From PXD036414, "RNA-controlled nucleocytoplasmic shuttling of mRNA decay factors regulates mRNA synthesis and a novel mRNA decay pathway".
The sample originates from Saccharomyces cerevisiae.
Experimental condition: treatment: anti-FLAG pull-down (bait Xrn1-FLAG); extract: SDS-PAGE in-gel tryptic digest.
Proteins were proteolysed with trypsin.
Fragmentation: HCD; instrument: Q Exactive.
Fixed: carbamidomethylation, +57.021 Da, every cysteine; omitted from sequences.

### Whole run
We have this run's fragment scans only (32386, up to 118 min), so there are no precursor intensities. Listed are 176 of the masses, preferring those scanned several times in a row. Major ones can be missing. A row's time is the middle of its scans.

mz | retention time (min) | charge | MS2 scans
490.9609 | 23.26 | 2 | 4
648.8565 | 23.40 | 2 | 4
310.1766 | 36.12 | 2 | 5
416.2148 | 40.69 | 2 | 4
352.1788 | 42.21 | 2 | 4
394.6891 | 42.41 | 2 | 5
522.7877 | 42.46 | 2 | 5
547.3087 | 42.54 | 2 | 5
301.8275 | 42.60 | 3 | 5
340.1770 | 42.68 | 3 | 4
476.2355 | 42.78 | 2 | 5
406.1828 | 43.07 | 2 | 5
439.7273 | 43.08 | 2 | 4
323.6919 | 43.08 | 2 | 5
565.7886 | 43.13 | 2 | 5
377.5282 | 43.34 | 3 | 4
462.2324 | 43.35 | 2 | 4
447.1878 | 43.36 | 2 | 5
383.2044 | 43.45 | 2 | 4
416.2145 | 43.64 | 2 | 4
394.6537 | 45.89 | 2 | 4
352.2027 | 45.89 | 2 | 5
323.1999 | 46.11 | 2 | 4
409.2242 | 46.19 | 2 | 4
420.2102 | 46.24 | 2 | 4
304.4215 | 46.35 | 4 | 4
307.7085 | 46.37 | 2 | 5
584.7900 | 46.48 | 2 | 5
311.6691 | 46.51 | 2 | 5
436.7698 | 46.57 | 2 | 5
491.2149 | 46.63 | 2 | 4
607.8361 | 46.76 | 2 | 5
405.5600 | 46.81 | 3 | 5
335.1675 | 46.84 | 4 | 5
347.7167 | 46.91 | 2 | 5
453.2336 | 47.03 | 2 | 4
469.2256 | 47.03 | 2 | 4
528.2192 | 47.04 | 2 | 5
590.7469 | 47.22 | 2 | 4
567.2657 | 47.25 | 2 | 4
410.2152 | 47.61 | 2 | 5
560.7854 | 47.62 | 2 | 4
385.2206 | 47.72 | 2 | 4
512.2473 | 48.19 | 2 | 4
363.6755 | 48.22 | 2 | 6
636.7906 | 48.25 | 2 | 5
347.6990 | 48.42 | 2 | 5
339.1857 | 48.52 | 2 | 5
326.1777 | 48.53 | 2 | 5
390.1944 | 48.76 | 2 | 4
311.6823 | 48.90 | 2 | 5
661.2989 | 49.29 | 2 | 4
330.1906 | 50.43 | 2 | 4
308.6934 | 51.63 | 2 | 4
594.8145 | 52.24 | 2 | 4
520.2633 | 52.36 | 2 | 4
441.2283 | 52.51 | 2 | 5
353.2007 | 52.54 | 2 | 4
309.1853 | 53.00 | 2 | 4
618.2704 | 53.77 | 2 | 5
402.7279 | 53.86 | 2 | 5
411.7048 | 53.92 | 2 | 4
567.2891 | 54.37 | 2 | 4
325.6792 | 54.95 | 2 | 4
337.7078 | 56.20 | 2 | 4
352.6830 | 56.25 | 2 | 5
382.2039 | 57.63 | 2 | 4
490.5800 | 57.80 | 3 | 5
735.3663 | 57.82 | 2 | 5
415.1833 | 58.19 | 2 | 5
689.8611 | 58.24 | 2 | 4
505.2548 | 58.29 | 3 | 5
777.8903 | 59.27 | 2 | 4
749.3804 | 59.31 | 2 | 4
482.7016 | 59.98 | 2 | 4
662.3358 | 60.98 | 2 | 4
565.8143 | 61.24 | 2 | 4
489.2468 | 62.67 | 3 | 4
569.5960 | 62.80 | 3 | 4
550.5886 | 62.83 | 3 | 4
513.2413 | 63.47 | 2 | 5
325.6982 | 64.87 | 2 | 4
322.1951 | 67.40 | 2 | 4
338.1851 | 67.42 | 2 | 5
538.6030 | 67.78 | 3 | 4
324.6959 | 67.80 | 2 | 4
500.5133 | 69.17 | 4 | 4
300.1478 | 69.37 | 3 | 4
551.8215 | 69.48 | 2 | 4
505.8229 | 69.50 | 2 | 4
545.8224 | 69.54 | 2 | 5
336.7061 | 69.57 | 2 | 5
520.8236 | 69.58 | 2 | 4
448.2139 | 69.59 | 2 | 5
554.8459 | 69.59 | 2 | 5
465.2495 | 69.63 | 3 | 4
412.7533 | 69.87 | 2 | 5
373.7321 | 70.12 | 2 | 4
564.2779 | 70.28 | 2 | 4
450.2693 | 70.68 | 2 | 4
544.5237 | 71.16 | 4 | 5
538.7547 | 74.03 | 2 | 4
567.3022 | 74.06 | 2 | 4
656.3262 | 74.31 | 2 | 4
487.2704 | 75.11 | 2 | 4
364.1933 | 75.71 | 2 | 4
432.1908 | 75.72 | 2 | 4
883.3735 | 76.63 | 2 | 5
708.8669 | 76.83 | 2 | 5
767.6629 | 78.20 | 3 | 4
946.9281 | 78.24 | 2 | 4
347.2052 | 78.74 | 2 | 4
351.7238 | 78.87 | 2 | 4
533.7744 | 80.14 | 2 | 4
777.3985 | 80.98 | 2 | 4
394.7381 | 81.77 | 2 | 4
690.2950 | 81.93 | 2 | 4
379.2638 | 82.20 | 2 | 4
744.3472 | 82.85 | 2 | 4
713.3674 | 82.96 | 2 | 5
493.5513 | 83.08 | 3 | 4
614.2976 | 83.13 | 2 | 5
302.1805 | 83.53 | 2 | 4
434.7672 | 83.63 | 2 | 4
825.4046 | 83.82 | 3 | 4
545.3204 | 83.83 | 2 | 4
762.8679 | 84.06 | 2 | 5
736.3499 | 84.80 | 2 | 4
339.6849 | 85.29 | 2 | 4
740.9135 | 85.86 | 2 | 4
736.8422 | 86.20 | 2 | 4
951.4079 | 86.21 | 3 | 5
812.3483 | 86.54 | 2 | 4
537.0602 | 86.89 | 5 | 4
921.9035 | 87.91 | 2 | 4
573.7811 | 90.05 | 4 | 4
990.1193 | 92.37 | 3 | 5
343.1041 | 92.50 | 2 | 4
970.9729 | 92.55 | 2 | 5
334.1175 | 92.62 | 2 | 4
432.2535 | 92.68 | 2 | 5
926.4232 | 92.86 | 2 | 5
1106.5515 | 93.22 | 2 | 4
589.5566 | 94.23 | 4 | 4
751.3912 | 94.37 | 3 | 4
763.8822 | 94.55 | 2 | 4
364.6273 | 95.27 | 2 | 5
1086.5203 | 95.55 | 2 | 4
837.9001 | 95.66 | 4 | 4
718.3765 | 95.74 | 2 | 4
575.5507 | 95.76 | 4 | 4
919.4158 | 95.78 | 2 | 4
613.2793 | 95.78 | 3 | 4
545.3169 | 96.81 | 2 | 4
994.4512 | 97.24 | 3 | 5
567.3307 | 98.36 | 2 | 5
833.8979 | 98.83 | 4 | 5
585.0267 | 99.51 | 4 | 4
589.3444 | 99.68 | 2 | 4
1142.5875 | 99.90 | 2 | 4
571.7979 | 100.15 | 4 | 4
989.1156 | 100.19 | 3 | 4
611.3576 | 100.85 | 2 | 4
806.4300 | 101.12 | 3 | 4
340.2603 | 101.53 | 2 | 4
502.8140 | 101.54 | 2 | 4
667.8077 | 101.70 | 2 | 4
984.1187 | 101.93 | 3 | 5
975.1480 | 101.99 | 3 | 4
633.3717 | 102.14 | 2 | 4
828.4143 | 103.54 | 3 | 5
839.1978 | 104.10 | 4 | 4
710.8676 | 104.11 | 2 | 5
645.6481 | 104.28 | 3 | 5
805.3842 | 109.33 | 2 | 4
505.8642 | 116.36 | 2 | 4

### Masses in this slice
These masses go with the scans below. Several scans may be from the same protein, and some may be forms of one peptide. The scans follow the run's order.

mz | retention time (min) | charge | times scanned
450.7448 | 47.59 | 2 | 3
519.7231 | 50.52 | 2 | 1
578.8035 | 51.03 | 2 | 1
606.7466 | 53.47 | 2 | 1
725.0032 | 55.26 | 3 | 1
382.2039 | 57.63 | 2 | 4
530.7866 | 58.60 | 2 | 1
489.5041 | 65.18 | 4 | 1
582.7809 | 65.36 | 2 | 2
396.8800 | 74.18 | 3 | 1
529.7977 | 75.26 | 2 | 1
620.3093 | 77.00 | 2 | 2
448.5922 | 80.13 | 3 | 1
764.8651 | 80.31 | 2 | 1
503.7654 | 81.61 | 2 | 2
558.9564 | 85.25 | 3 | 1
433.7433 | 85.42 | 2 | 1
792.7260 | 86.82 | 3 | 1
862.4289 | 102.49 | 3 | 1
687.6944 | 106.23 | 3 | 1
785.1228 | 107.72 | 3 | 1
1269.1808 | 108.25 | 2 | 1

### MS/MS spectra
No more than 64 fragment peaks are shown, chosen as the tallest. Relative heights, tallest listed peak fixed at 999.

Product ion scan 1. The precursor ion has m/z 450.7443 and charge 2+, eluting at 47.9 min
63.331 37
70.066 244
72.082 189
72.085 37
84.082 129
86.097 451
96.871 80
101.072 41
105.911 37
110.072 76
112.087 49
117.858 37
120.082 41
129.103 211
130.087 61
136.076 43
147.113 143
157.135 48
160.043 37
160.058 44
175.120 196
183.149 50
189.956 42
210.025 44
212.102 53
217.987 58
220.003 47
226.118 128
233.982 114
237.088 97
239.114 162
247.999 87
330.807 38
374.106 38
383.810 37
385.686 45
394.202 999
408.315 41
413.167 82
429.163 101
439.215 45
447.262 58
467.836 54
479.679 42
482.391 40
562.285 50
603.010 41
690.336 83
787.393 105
Fragment assignments: 70.066 is Imm-P, 72.082 is Imm-V, 84.082 is Imm-K-NH3, 86.097 is Imm-L/I, 101.072 is Imm-Q, 129.103 is y1-H2O, 130.087 is y1-NH3, 147.113 is y1, 183.149 is a2, 226.118 is PQ internal, 385.686 is y7-NH3++, 394.202 is y7++, 447.262 is y4, 562.285 is y5, 690.336 is y6, 787.393 is y7
Top hit: IPQDSVNK
Assignment confidence: almost certain

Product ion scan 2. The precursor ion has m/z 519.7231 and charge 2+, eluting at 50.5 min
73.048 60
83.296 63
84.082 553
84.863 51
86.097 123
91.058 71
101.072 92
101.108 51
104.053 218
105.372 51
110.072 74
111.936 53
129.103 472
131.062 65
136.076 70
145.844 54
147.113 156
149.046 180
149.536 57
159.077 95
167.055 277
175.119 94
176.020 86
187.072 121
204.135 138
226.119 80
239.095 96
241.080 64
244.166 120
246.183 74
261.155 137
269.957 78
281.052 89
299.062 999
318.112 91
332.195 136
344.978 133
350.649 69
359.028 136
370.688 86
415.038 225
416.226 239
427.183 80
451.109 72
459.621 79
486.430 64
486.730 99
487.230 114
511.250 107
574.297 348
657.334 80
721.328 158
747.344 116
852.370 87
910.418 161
Fragment assignments: 104.053 is Imm-M, 159.077 is a2, 175.119 is y1, 187.072 is b2, 318.112 is b3, 416.226 is y4, 574.297 is y6, 657.334 is y7-CH4SO, 721.328 is y7, 852.370 is y8
Top hit: DAMM[+15.9949]SAPGSR
Assignment confidence: almost certain

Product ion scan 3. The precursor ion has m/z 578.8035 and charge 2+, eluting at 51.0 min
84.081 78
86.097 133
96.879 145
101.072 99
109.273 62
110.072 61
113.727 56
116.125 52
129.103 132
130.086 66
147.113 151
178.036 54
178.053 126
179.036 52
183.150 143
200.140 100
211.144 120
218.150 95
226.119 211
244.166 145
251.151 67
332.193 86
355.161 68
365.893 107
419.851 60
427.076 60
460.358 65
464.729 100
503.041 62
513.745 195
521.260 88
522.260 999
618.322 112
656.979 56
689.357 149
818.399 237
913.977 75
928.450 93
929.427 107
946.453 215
Fragment assignments: 84.081 is Imm-K-NH3, 86.097 is Imm-L/I, 101.072 is Imm-Q, 129.103 is y1-H2O, 130.086 is y1-NH3, 147.113 is y1, 183.150 is a2, 200.140 is y2-H2O, 211.144 is b2, 218.150 is y2, 226.119 is PQ internal, 332.193 is y3, 355.161 is PQE internal, 464.729 is y9-H2O++, 513.745 is y10-NH3++, 522.260 is y10++, 618.322 is y6, 689.357 is y7, 818.399 is y8, 928.450 is y9-H2O, 929.427 is y9-NH3, 946.453 is y9
Top hit: LPQEANTANAK
Assignment confidence: almost certain

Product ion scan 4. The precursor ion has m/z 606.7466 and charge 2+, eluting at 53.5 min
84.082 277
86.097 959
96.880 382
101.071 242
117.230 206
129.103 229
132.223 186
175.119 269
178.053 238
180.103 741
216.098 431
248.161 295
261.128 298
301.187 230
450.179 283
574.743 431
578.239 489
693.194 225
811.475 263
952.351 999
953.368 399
Fragment assignments: 86.097 is Imm-L/I, 101.071 is Imm-Q, 175.119 is y1, 261.128 is b2, 450.179 is y3, 578.239 is y4
Top hit: IM[+15.9949]DCVQCDR
Assignment confidence: almost certain

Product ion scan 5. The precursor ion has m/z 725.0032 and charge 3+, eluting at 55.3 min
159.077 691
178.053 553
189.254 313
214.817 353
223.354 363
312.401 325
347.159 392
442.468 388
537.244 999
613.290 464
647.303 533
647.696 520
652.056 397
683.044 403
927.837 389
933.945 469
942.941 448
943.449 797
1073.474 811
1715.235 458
Fragment assignments: nothing assigned
Top hit: unassigned

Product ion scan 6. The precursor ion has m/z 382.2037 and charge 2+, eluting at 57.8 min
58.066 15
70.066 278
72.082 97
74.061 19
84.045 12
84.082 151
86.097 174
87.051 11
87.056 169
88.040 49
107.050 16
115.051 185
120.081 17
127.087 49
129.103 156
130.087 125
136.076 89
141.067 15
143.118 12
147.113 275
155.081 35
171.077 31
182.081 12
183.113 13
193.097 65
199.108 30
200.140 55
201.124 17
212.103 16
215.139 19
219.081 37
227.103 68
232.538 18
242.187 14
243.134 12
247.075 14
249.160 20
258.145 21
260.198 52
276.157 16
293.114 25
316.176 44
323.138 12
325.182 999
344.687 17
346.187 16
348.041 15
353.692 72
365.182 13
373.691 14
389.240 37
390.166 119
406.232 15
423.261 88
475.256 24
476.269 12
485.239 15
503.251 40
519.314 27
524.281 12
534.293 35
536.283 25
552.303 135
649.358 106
Fragment assignments: 70.066 is Imm-P, 84.045 is Imm-E-H2O, 84.082 is Imm-K-NH3, 86.097 is Imm-L/I, 87.056 is a2, 115.051 is b2, 127.087 is GP-CO internal, 129.103 is y1-H2O, 130.087 is y1-NH3, 136.076 is Imm-Y, 147.113 is y1, 155.081 is GP internal, 199.108 is PE-CO internal, 212.103 is b3, 227.103 is PE internal, 242.187 is y2-H2O, 260.198 is y2, 293.114 is EY internal, 316.176 is y5-H2O++, 323.138 is b4-H2O, 325.182 is y5++, 344.687 is y6-H2O++, 353.692 is y6++, 373.691 is precursor-NH3++, 390.166 is PEY internal, 406.232 is y3-NH3, 423.261 is y3, 503.251 is PEYI internal, 534.293 is y4-H2O, 552.303 is y4, 649.358 is y5
Top hit: GGPEYIK
Assignment confidence: almost certain

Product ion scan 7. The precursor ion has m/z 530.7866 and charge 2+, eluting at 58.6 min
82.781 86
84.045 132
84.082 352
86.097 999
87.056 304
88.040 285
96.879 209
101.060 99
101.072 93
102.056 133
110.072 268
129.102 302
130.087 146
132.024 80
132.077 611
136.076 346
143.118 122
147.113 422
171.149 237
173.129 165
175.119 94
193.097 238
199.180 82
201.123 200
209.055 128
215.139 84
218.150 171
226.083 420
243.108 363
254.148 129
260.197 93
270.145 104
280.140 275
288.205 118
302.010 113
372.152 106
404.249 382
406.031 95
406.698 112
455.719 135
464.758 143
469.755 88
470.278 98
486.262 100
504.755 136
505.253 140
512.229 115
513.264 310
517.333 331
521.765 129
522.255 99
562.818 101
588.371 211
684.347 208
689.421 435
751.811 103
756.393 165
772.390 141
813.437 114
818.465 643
Fragment assignments: 84.045 is Imm-E-H2O, 84.082 is Imm-K-NH3, 86.097 is Imm-L/I, 87.056 is a1, 101.072 is Imm-Q, 102.056 is Imm-E, 129.102 is y1-H2O, 130.087 is y1-NH3, 147.113 is y1, 201.123 is y2-NH3, 218.150 is y2, 226.083 is b2-NH3, 243.108 is b2, 372.152 is b3, 404.249 is y4, 464.758 is y9-H2O++, 517.333 is y5, 588.371 is y6, 689.421 is y7, 818.465 is y8
Top hit: NQETAISVAK
Assignment confidence: almost certain

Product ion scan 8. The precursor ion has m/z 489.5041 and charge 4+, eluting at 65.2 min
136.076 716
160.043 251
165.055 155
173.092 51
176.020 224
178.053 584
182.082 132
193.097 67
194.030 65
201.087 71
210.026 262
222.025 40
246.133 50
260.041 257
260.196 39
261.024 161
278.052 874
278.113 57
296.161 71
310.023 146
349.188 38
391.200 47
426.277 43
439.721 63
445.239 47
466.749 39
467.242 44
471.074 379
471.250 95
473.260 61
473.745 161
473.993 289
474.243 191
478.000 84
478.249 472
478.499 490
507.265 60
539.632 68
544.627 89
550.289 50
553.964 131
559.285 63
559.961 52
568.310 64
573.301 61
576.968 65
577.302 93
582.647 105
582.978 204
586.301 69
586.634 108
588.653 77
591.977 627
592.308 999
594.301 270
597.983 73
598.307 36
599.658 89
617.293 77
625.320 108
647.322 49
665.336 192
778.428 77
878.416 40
Fragment assignments: nothing assigned
Top hit: unassigned

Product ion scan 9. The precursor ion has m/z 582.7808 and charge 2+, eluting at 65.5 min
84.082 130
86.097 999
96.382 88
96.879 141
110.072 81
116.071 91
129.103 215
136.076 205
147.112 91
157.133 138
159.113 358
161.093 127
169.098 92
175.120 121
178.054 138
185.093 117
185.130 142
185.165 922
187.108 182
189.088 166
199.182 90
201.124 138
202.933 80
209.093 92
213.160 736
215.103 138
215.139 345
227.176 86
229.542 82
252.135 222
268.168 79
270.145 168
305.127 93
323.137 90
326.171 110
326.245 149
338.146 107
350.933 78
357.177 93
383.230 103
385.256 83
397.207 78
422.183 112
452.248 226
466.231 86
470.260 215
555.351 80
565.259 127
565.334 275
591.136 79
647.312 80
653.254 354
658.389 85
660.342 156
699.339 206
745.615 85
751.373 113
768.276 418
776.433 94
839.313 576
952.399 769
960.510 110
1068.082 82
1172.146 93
Fragment assignments: 86.097 is Imm-L/I, 157.133 is LA-CO internal, 175.120 is y1, 185.130 is LA internal, 185.165 is a2, 199.182 is IL-CO internal, 213.160 is b2, 227.176 is IL internal, 326.245 is b3, 422.183 is y3, 565.334 is b6-H2O, 653.254 is y5, 768.276 is y6, 839.313 is y7, 952.399 is y8
Top hit: VILADACCSR
Assignment confidence: almost certain

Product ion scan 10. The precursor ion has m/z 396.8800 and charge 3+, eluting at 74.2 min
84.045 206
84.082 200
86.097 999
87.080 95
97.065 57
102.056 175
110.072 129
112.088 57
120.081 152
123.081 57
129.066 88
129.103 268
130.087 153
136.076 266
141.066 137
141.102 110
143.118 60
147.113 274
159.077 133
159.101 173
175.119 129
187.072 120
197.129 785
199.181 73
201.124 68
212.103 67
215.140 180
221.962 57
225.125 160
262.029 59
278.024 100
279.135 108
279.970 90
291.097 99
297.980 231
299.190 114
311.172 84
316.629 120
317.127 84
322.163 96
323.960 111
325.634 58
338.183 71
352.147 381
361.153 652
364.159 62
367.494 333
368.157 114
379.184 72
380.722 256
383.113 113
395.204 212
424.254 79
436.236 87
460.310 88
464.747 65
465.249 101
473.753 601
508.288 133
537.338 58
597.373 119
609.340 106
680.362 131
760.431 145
Fragment assignments: 84.045 is Imm-E-H2O, 84.082 is Imm-K-NH3, 86.097 is Imm-L/I, 102.056 is a1, 110.072 is Imm-H, 129.103 is y1-H2O, 130.087 is y1-NH3, 136.076 is Imm-Y, 147.113 is y1, 215.140 is a2, 225.125 is b2-H2O, 299.190 is y5++, 380.722 is y6++, 436.236 is y7-H2O++, 460.310 is y4, 464.747 is y8-H2O++, 473.753 is y8++, 597.373 is y5, 760.431 is y6
Top hit: ELGEYHLTVK
Assignment confidence: almost certain

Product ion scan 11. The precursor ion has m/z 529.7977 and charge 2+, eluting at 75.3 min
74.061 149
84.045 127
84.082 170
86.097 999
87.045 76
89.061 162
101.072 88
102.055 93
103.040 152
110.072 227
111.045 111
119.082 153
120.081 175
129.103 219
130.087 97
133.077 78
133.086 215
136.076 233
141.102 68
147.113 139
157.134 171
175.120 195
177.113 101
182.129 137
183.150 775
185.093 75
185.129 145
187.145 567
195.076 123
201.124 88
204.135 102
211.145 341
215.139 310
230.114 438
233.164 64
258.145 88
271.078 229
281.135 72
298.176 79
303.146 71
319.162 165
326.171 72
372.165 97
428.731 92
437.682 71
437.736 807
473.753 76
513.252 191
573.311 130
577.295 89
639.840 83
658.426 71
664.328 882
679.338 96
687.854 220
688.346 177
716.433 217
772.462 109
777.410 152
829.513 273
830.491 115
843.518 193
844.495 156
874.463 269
Fragment assignments: 86.097 is Imm-L/I, 157.134 is a2, 175.120 is y1, 185.129 is b2, 298.176 is PIS internal, 428.731 is y8-H2O++, 437.736 is y8++, 577.295 is y5, 664.328 is y6, 777.410 is y7, 874.463 is y8
Top hit: LAPISSLSDR
Assignment confidence: almost certain

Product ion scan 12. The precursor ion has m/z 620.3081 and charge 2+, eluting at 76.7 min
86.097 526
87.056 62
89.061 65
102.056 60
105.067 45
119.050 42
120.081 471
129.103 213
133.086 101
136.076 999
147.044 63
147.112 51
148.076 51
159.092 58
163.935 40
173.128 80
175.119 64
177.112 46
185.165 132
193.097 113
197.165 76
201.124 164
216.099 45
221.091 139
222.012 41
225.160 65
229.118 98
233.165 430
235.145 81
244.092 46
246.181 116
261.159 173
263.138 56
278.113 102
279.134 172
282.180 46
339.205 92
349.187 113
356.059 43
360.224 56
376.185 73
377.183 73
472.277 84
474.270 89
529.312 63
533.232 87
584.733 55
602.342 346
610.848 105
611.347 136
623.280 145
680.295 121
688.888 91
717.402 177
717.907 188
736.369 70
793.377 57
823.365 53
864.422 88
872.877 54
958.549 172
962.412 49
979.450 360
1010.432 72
Fragment assignments: 86.097 is Imm-L/I, 120.081 is Imm-F, 129.103 is y1-H2O, 147.112 is y1, 233.165 is a2, 261.159 is b2, 376.185 is b3, 623.280 is y5, 736.369 is y6, 864.422 is y7, 979.450 is y8
Top hit: FLDQLCQTSK
Assignment confidence: almost certain

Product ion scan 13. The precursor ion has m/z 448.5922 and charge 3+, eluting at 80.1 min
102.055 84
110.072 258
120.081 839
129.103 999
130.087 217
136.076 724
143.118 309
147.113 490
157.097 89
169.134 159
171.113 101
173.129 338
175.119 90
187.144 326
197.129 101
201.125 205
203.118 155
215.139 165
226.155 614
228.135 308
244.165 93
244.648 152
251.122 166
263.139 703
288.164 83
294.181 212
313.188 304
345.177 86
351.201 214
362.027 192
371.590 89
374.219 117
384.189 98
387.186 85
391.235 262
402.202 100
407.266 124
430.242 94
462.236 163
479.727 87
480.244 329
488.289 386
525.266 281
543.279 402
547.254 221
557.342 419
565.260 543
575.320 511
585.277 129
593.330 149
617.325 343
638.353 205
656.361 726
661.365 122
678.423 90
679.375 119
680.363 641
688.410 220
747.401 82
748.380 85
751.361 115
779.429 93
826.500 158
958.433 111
Fragment assignments: 110.072 is Imm-H, 129.103 is y1-H2O, 130.087 is y1-NH3, 136.076 is Imm-Y, 147.113 is y1, 173.129 is a2, 201.125 is b2, 288.164 is y4++, 525.266 is b5-H2O, 543.279 is b5, 575.320 is y4, 638.353 is b6-H2O, 656.361 is b6, 688.410 is y5
Top hit: TVINDLLHYKK
Assignment confidence: more likely than not

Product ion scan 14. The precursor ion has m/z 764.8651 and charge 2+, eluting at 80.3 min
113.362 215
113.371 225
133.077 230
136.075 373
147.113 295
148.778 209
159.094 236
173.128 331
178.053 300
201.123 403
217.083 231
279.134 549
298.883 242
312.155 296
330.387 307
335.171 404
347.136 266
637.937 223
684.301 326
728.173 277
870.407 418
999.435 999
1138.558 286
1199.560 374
Fragment assignments: 147.113 is y1, 173.128 is a2, 201.123 is b2, 217.083 is SE internal, 312.155 is b3-H2O, 684.301 is y5, 870.407 is y7, 999.435 is y8, 1199.560 is y10
Top hit: LSESIESVNM[+15.9949]FEK
Assignment confidence: almost certain

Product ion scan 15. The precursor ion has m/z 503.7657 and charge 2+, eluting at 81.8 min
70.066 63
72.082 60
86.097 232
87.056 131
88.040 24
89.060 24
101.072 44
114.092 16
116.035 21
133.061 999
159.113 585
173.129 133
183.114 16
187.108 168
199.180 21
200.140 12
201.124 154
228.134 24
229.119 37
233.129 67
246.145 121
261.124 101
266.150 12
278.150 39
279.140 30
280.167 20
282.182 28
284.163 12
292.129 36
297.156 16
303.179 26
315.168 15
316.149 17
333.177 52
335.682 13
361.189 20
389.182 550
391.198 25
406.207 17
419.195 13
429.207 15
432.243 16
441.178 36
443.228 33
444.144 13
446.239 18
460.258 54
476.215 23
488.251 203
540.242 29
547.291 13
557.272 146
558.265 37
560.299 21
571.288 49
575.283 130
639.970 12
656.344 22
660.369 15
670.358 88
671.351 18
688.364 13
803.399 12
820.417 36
Fragment assignments: 72.082 is Imm-V, 86.097 is Imm-L/I, 87.056 is a2, 200.140 is a3, 228.134 is b3, 315.168 is y3-H2O, 316.149 is y3-NH3, 333.177 is y3, 432.243 is y4, 476.215 is b5, 547.291 is a6, 557.272 is b6-H2O, 575.283 is b6, 656.344 is b7-H2O
Top hit: GGIM[+15.9949]TVVGEK
Assignment confidence: highly likely

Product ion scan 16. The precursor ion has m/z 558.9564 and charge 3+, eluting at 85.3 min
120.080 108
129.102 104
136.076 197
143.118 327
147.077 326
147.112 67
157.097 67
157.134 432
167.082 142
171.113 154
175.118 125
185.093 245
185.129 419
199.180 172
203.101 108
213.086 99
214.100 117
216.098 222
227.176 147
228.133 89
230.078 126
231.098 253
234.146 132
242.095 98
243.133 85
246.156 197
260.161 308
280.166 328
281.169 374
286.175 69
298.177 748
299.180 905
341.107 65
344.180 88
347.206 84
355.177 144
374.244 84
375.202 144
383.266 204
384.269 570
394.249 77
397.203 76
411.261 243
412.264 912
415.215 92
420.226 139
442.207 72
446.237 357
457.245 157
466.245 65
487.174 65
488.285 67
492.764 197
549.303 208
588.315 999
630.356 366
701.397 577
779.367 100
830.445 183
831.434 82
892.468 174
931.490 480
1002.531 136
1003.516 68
Fragment assignments: 120.080 is Imm-F, 143.118 is a2, 171.113 is b2, 175.118 is y1, 228.133 is b3, 246.156 is y2, 280.166 is y5++, 347.206 is a4, 375.202 is b4, 446.237 is y4, 488.285 is b5, 630.356 is y6, 701.397 is y7
Top hit: AVGFIEDNQAAIAEAR
Assignment confidence: almost certain

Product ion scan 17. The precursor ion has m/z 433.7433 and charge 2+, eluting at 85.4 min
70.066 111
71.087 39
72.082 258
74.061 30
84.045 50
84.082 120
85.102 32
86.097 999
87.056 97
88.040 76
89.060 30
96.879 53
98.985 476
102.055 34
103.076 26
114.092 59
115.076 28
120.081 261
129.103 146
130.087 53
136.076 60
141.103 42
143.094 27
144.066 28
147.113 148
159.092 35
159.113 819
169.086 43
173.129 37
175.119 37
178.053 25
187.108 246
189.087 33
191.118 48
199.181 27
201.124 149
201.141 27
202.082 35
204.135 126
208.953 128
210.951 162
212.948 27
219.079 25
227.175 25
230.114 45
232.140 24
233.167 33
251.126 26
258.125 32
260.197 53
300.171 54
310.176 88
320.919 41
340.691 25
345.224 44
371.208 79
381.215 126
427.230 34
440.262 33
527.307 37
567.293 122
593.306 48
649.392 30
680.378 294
Fragment assignments: 72.082 is Imm-V, 84.082 is Imm-K-NH3, 86.097 is Imm-L/I, 129.103 is y1-H2O, 130.087 is y1-NH3, 136.076 is Imm-Y, 147.113 is y1, 159.092 is Imm-W, 159.113 is a2, 187.108 is b2, 258.125 is WA internal, 300.171 is LW internal, 310.176 is y2, 340.691 is y5++, 371.208 is LWA internal, 381.215 is y3, 567.293 is y4, 680.378 is y5
Top hit: SVLWAYK
Assignment confidence: almost certain

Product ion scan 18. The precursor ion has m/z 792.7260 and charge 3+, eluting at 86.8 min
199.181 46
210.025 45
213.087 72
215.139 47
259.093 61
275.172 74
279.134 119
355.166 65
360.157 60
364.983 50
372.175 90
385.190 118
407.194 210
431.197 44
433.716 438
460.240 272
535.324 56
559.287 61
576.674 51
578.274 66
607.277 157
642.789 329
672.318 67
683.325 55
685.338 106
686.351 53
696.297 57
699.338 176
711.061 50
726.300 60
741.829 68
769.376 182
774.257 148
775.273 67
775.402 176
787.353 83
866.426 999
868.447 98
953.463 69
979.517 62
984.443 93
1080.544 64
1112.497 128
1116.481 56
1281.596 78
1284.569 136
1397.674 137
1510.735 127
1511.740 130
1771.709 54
Fragment assignments: 213.087 is PD internal, 259.093 is EE internal, 279.134 is y5-H2O++, 360.157 is PDF internal, 372.175 is EEL internal, 385.190 is y7++, 407.194 is PPPD internal, 431.197 is b4, 433.716 is y8++, 460.240 is y4, 559.287 is b5, 578.274 is b11++, 642.789 is b12++, 672.318 is y6, 699.338 is b13++, 769.376 is y7, 866.426 is y8, 979.517 is y9, 1284.569 is b12, 1397.674 is b13, 1510.735 is b14, 1511.740 is b14 isotope
Top hit: APDFKPPSADEELIPPPDPESK
Assignment confidence: highly likely

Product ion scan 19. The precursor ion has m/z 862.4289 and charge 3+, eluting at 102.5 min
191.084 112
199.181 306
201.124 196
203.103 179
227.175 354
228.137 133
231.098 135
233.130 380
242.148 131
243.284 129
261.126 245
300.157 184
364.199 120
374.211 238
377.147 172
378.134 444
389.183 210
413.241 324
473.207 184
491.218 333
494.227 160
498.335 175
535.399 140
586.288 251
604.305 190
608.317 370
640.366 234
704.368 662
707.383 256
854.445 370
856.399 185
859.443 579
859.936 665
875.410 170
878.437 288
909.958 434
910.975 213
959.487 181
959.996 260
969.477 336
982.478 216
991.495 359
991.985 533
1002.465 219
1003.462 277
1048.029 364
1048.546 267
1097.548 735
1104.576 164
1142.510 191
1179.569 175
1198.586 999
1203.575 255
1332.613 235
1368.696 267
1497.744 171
Fragment assignments: 203.103 is a2, 231.098 is b2, 374.211 is M[+15.9949]LL internal, 378.134 is b3, 473.207 is b4-H2O, 491.218 is b4, 494.227 is y4, 586.288 is b5-H2O, 604.305 is b5, 640.366 is y6-CH4SO, 704.368 is y6, 859.443 is y15++, 909.958 is y16++, 959.487 is y17-CH4SO++, 959.996 is y17-CH4SO++ isotope, 982.478 is y17-H2O++, 991.495 is y17++, 1048.029 is y18++, 1104.576 is y19++, 1368.696 is y12-H2O
Top hit: TEM[+15.9949]LLYTPAYEHFGIVPLEAM[+15.9949]K
Assignment confidence: highly likely

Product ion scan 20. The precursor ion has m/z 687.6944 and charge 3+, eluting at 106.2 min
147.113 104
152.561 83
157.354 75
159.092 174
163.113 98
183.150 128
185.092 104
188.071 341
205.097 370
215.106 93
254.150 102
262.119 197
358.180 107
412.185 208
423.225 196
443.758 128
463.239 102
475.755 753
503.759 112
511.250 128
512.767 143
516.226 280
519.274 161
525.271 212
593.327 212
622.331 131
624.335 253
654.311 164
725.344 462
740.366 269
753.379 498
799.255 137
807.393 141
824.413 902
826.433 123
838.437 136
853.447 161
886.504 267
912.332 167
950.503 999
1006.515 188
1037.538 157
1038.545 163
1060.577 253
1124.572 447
Fragment assignments: 147.113 is y1, 185.092 is SP internal, 358.180 is PLM[+15.9949] internal, 412.185 is PANE internal, 423.225 is y3, 443.758 is y8-CH4SO++, 475.755 is y8++, 511.250 is b5, 519.274 is y9++, 525.271 is PANEI internal, 593.327 is y5, 624.335 is b6, 654.311 is PANEIE internal, 740.366 is y6, 753.379 is b7, 807.393 is b8-NH3, 824.413 is b8, 853.447 is y7, 886.504 is y8-CH4SO, 950.503 is y8, 1006.515 is b10-H2O, 1037.538 is y9, 1038.545 is y9 isotope, 1124.572 is y10
Top hit: VPANEIEAISSPLM[+15.9949]GIFEK
Assignment confidence: almost certain

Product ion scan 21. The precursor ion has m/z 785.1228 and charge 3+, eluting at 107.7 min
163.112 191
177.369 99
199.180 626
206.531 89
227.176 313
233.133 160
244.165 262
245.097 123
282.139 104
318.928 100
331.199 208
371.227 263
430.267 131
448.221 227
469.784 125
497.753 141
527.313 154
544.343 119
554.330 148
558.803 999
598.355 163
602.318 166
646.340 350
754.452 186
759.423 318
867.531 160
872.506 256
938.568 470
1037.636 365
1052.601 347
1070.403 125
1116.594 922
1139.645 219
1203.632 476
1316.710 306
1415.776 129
Fragment assignments: 199.180 is a2, 227.176 is b2, 244.165 is y2, 245.097 is PM[+15.9949] internal, 331.199 is y3, 371.227 is b4, 430.267 is y4, 558.803 is y10++, 602.318 is y11++, 646.340 is y6, 754.452 is b9, 759.423 is y7, 867.531 is b10, 872.506 is y8, 938.568 is b11, 1037.636 is b12, 1052.601 is y10-CH4SO, 1116.594 is y10, 1203.632 is y11, 1316.710 is y12, 1415.776 is y13
Top hit: IISGLGVGGIAVLSPM[+15.9949]LISEVSPK
Assignment confidence: almost certain

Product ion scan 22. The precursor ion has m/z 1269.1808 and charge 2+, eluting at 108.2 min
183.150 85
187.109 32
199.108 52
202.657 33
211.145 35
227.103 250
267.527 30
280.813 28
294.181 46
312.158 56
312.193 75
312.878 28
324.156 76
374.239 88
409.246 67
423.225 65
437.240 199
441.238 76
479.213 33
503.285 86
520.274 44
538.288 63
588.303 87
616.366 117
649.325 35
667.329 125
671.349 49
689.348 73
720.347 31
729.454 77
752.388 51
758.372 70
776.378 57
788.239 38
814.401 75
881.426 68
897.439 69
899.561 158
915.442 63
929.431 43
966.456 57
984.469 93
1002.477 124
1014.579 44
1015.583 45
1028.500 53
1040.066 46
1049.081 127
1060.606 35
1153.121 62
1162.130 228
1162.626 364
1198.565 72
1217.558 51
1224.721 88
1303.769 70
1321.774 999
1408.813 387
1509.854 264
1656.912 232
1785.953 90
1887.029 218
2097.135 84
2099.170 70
Fragment assignments: 183.150 is PI-CO internal, 187.109 is a2, 199.108 is PE-CO internal, 211.145 is PI internal, 227.103 is PE internal, 294.181 is PIT-H2O internal, 312.158 is b3, 312.193 is PIT internal, 324.156 is PEP internal, 374.239 is y3, 423.225 is VPEP internal, 437.240 is PEPI internal, 441.238 is EPIT internal, 479.213 is TEFT internal, 503.285 is y4, 538.288 is PEPIT internal, 588.303 is PITEF internal, 616.366 is y5, 667.329 is PEPITE internal, 689.348 is PITEFT internal, 729.454 is y6, 752.388 is b7, 881.426 is b8, 899.561 is y8, 1014.579 is y9, 1015.583 is y9 isotope, 1028.500 is b9, 1040.066 is y19-H2O++, 1049.081 is y19++, 1153.121 is y21-H2O++, 1162.130 is y21++, 1162.626 is y21++ isotope, 1198.565 is b11-H2O, 1224.721 is y11, 1303.769 is y12-H2O, 1321.774 is y12, 1408.813 is y13, 1509.854 is y14, 1656.912 is y15, 1785.953 is y16, 1887.029 is y17, 2097.135 is y19
Top hit: DVPEPITEFTSPPLDGLLLENIK
Assignment confidence: almost certain

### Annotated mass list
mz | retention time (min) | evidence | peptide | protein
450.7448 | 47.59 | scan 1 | IPQDSVNK | PDX1
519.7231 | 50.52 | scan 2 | DAMM[+15.9949]SAPGSR | DED1
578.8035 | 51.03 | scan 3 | LPQEANTANAK | PDX1
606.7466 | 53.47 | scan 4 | IM[+15.9949]DCVQCDR | ERO1
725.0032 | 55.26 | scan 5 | unlabelled | -
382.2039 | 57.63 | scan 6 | GGPEYIK | PFK2
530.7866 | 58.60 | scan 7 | NQETAISVAK | RPT6
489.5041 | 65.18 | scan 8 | unlabelled | -
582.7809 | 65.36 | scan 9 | VILADACCSR | PDC1
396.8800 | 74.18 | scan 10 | ELGEYHLTVK | CWH41
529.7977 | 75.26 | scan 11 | LAPISSLSDR | EFR3
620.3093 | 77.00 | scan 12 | FLDQLCQTSK | ERO1
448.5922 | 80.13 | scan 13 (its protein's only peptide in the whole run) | TVINDLLHYKK (uncertain) | MCM10, if the peptide is right (rests on one peptide)
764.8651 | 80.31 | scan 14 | LSESIESVNM[+15.9949]FEK | ERO1
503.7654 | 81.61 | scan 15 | GGIM[+15.9949]TVVGEK | a variant or close relative of NMA1
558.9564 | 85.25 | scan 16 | AVGFIEDNQAAIAEAR | a variant or close relative of PFK2
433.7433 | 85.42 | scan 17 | SVLWAYK | KRE33
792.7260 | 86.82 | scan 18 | APDFKPPSADEELIPPPDPESK | NMA1
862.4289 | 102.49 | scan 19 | TEM[+15.9949]LLYTPAYEHFGIVPLEAM[+15.9949]K | ALG2
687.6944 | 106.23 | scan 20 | VPANEIEAISSPLM[+15.9949]GIFEK | GDI1
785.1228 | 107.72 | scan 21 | IISGLGVGGIAVLSPM[+15.9949]LISEVSPK | HXT7 (or a close relative)
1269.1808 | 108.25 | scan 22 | DVPEPITEFTSPPLDGLLLENIK | DED1

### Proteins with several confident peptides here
- Scans 1 and 3: 2 peptides of Pyruvate dehydrogenase complex protein X component, mitochondrial (PDX1, P16451). These scans cover residues 119-129 and 213-220 of its 410 residues.
- Scans 2 and 22: 2 peptides of ATP-dependent RNA helicase DED1 (DED1, P06634). These scans cover residues 136-158 and 531-540 of its 604 residues.
- Scans 4, 12 and 14: 3 peptides of Endoplasmic oxidoreductin-1 (ERO1, Q03103). These scans cover residues 145-154, 346-354 and 406-418 of its 563 residues.
- Scans 6 and 16: 2 peptides of ATP-dependent 6-phosphofructokinase subunit beta (PFK2, P16862) or of its close relatives.
- Scans 15 and 18: 2 peptides of Nicotinamide/nicotinic acid mononucleotide adenylyltransferase 1 (NMA1, Q06178) or of its close relatives.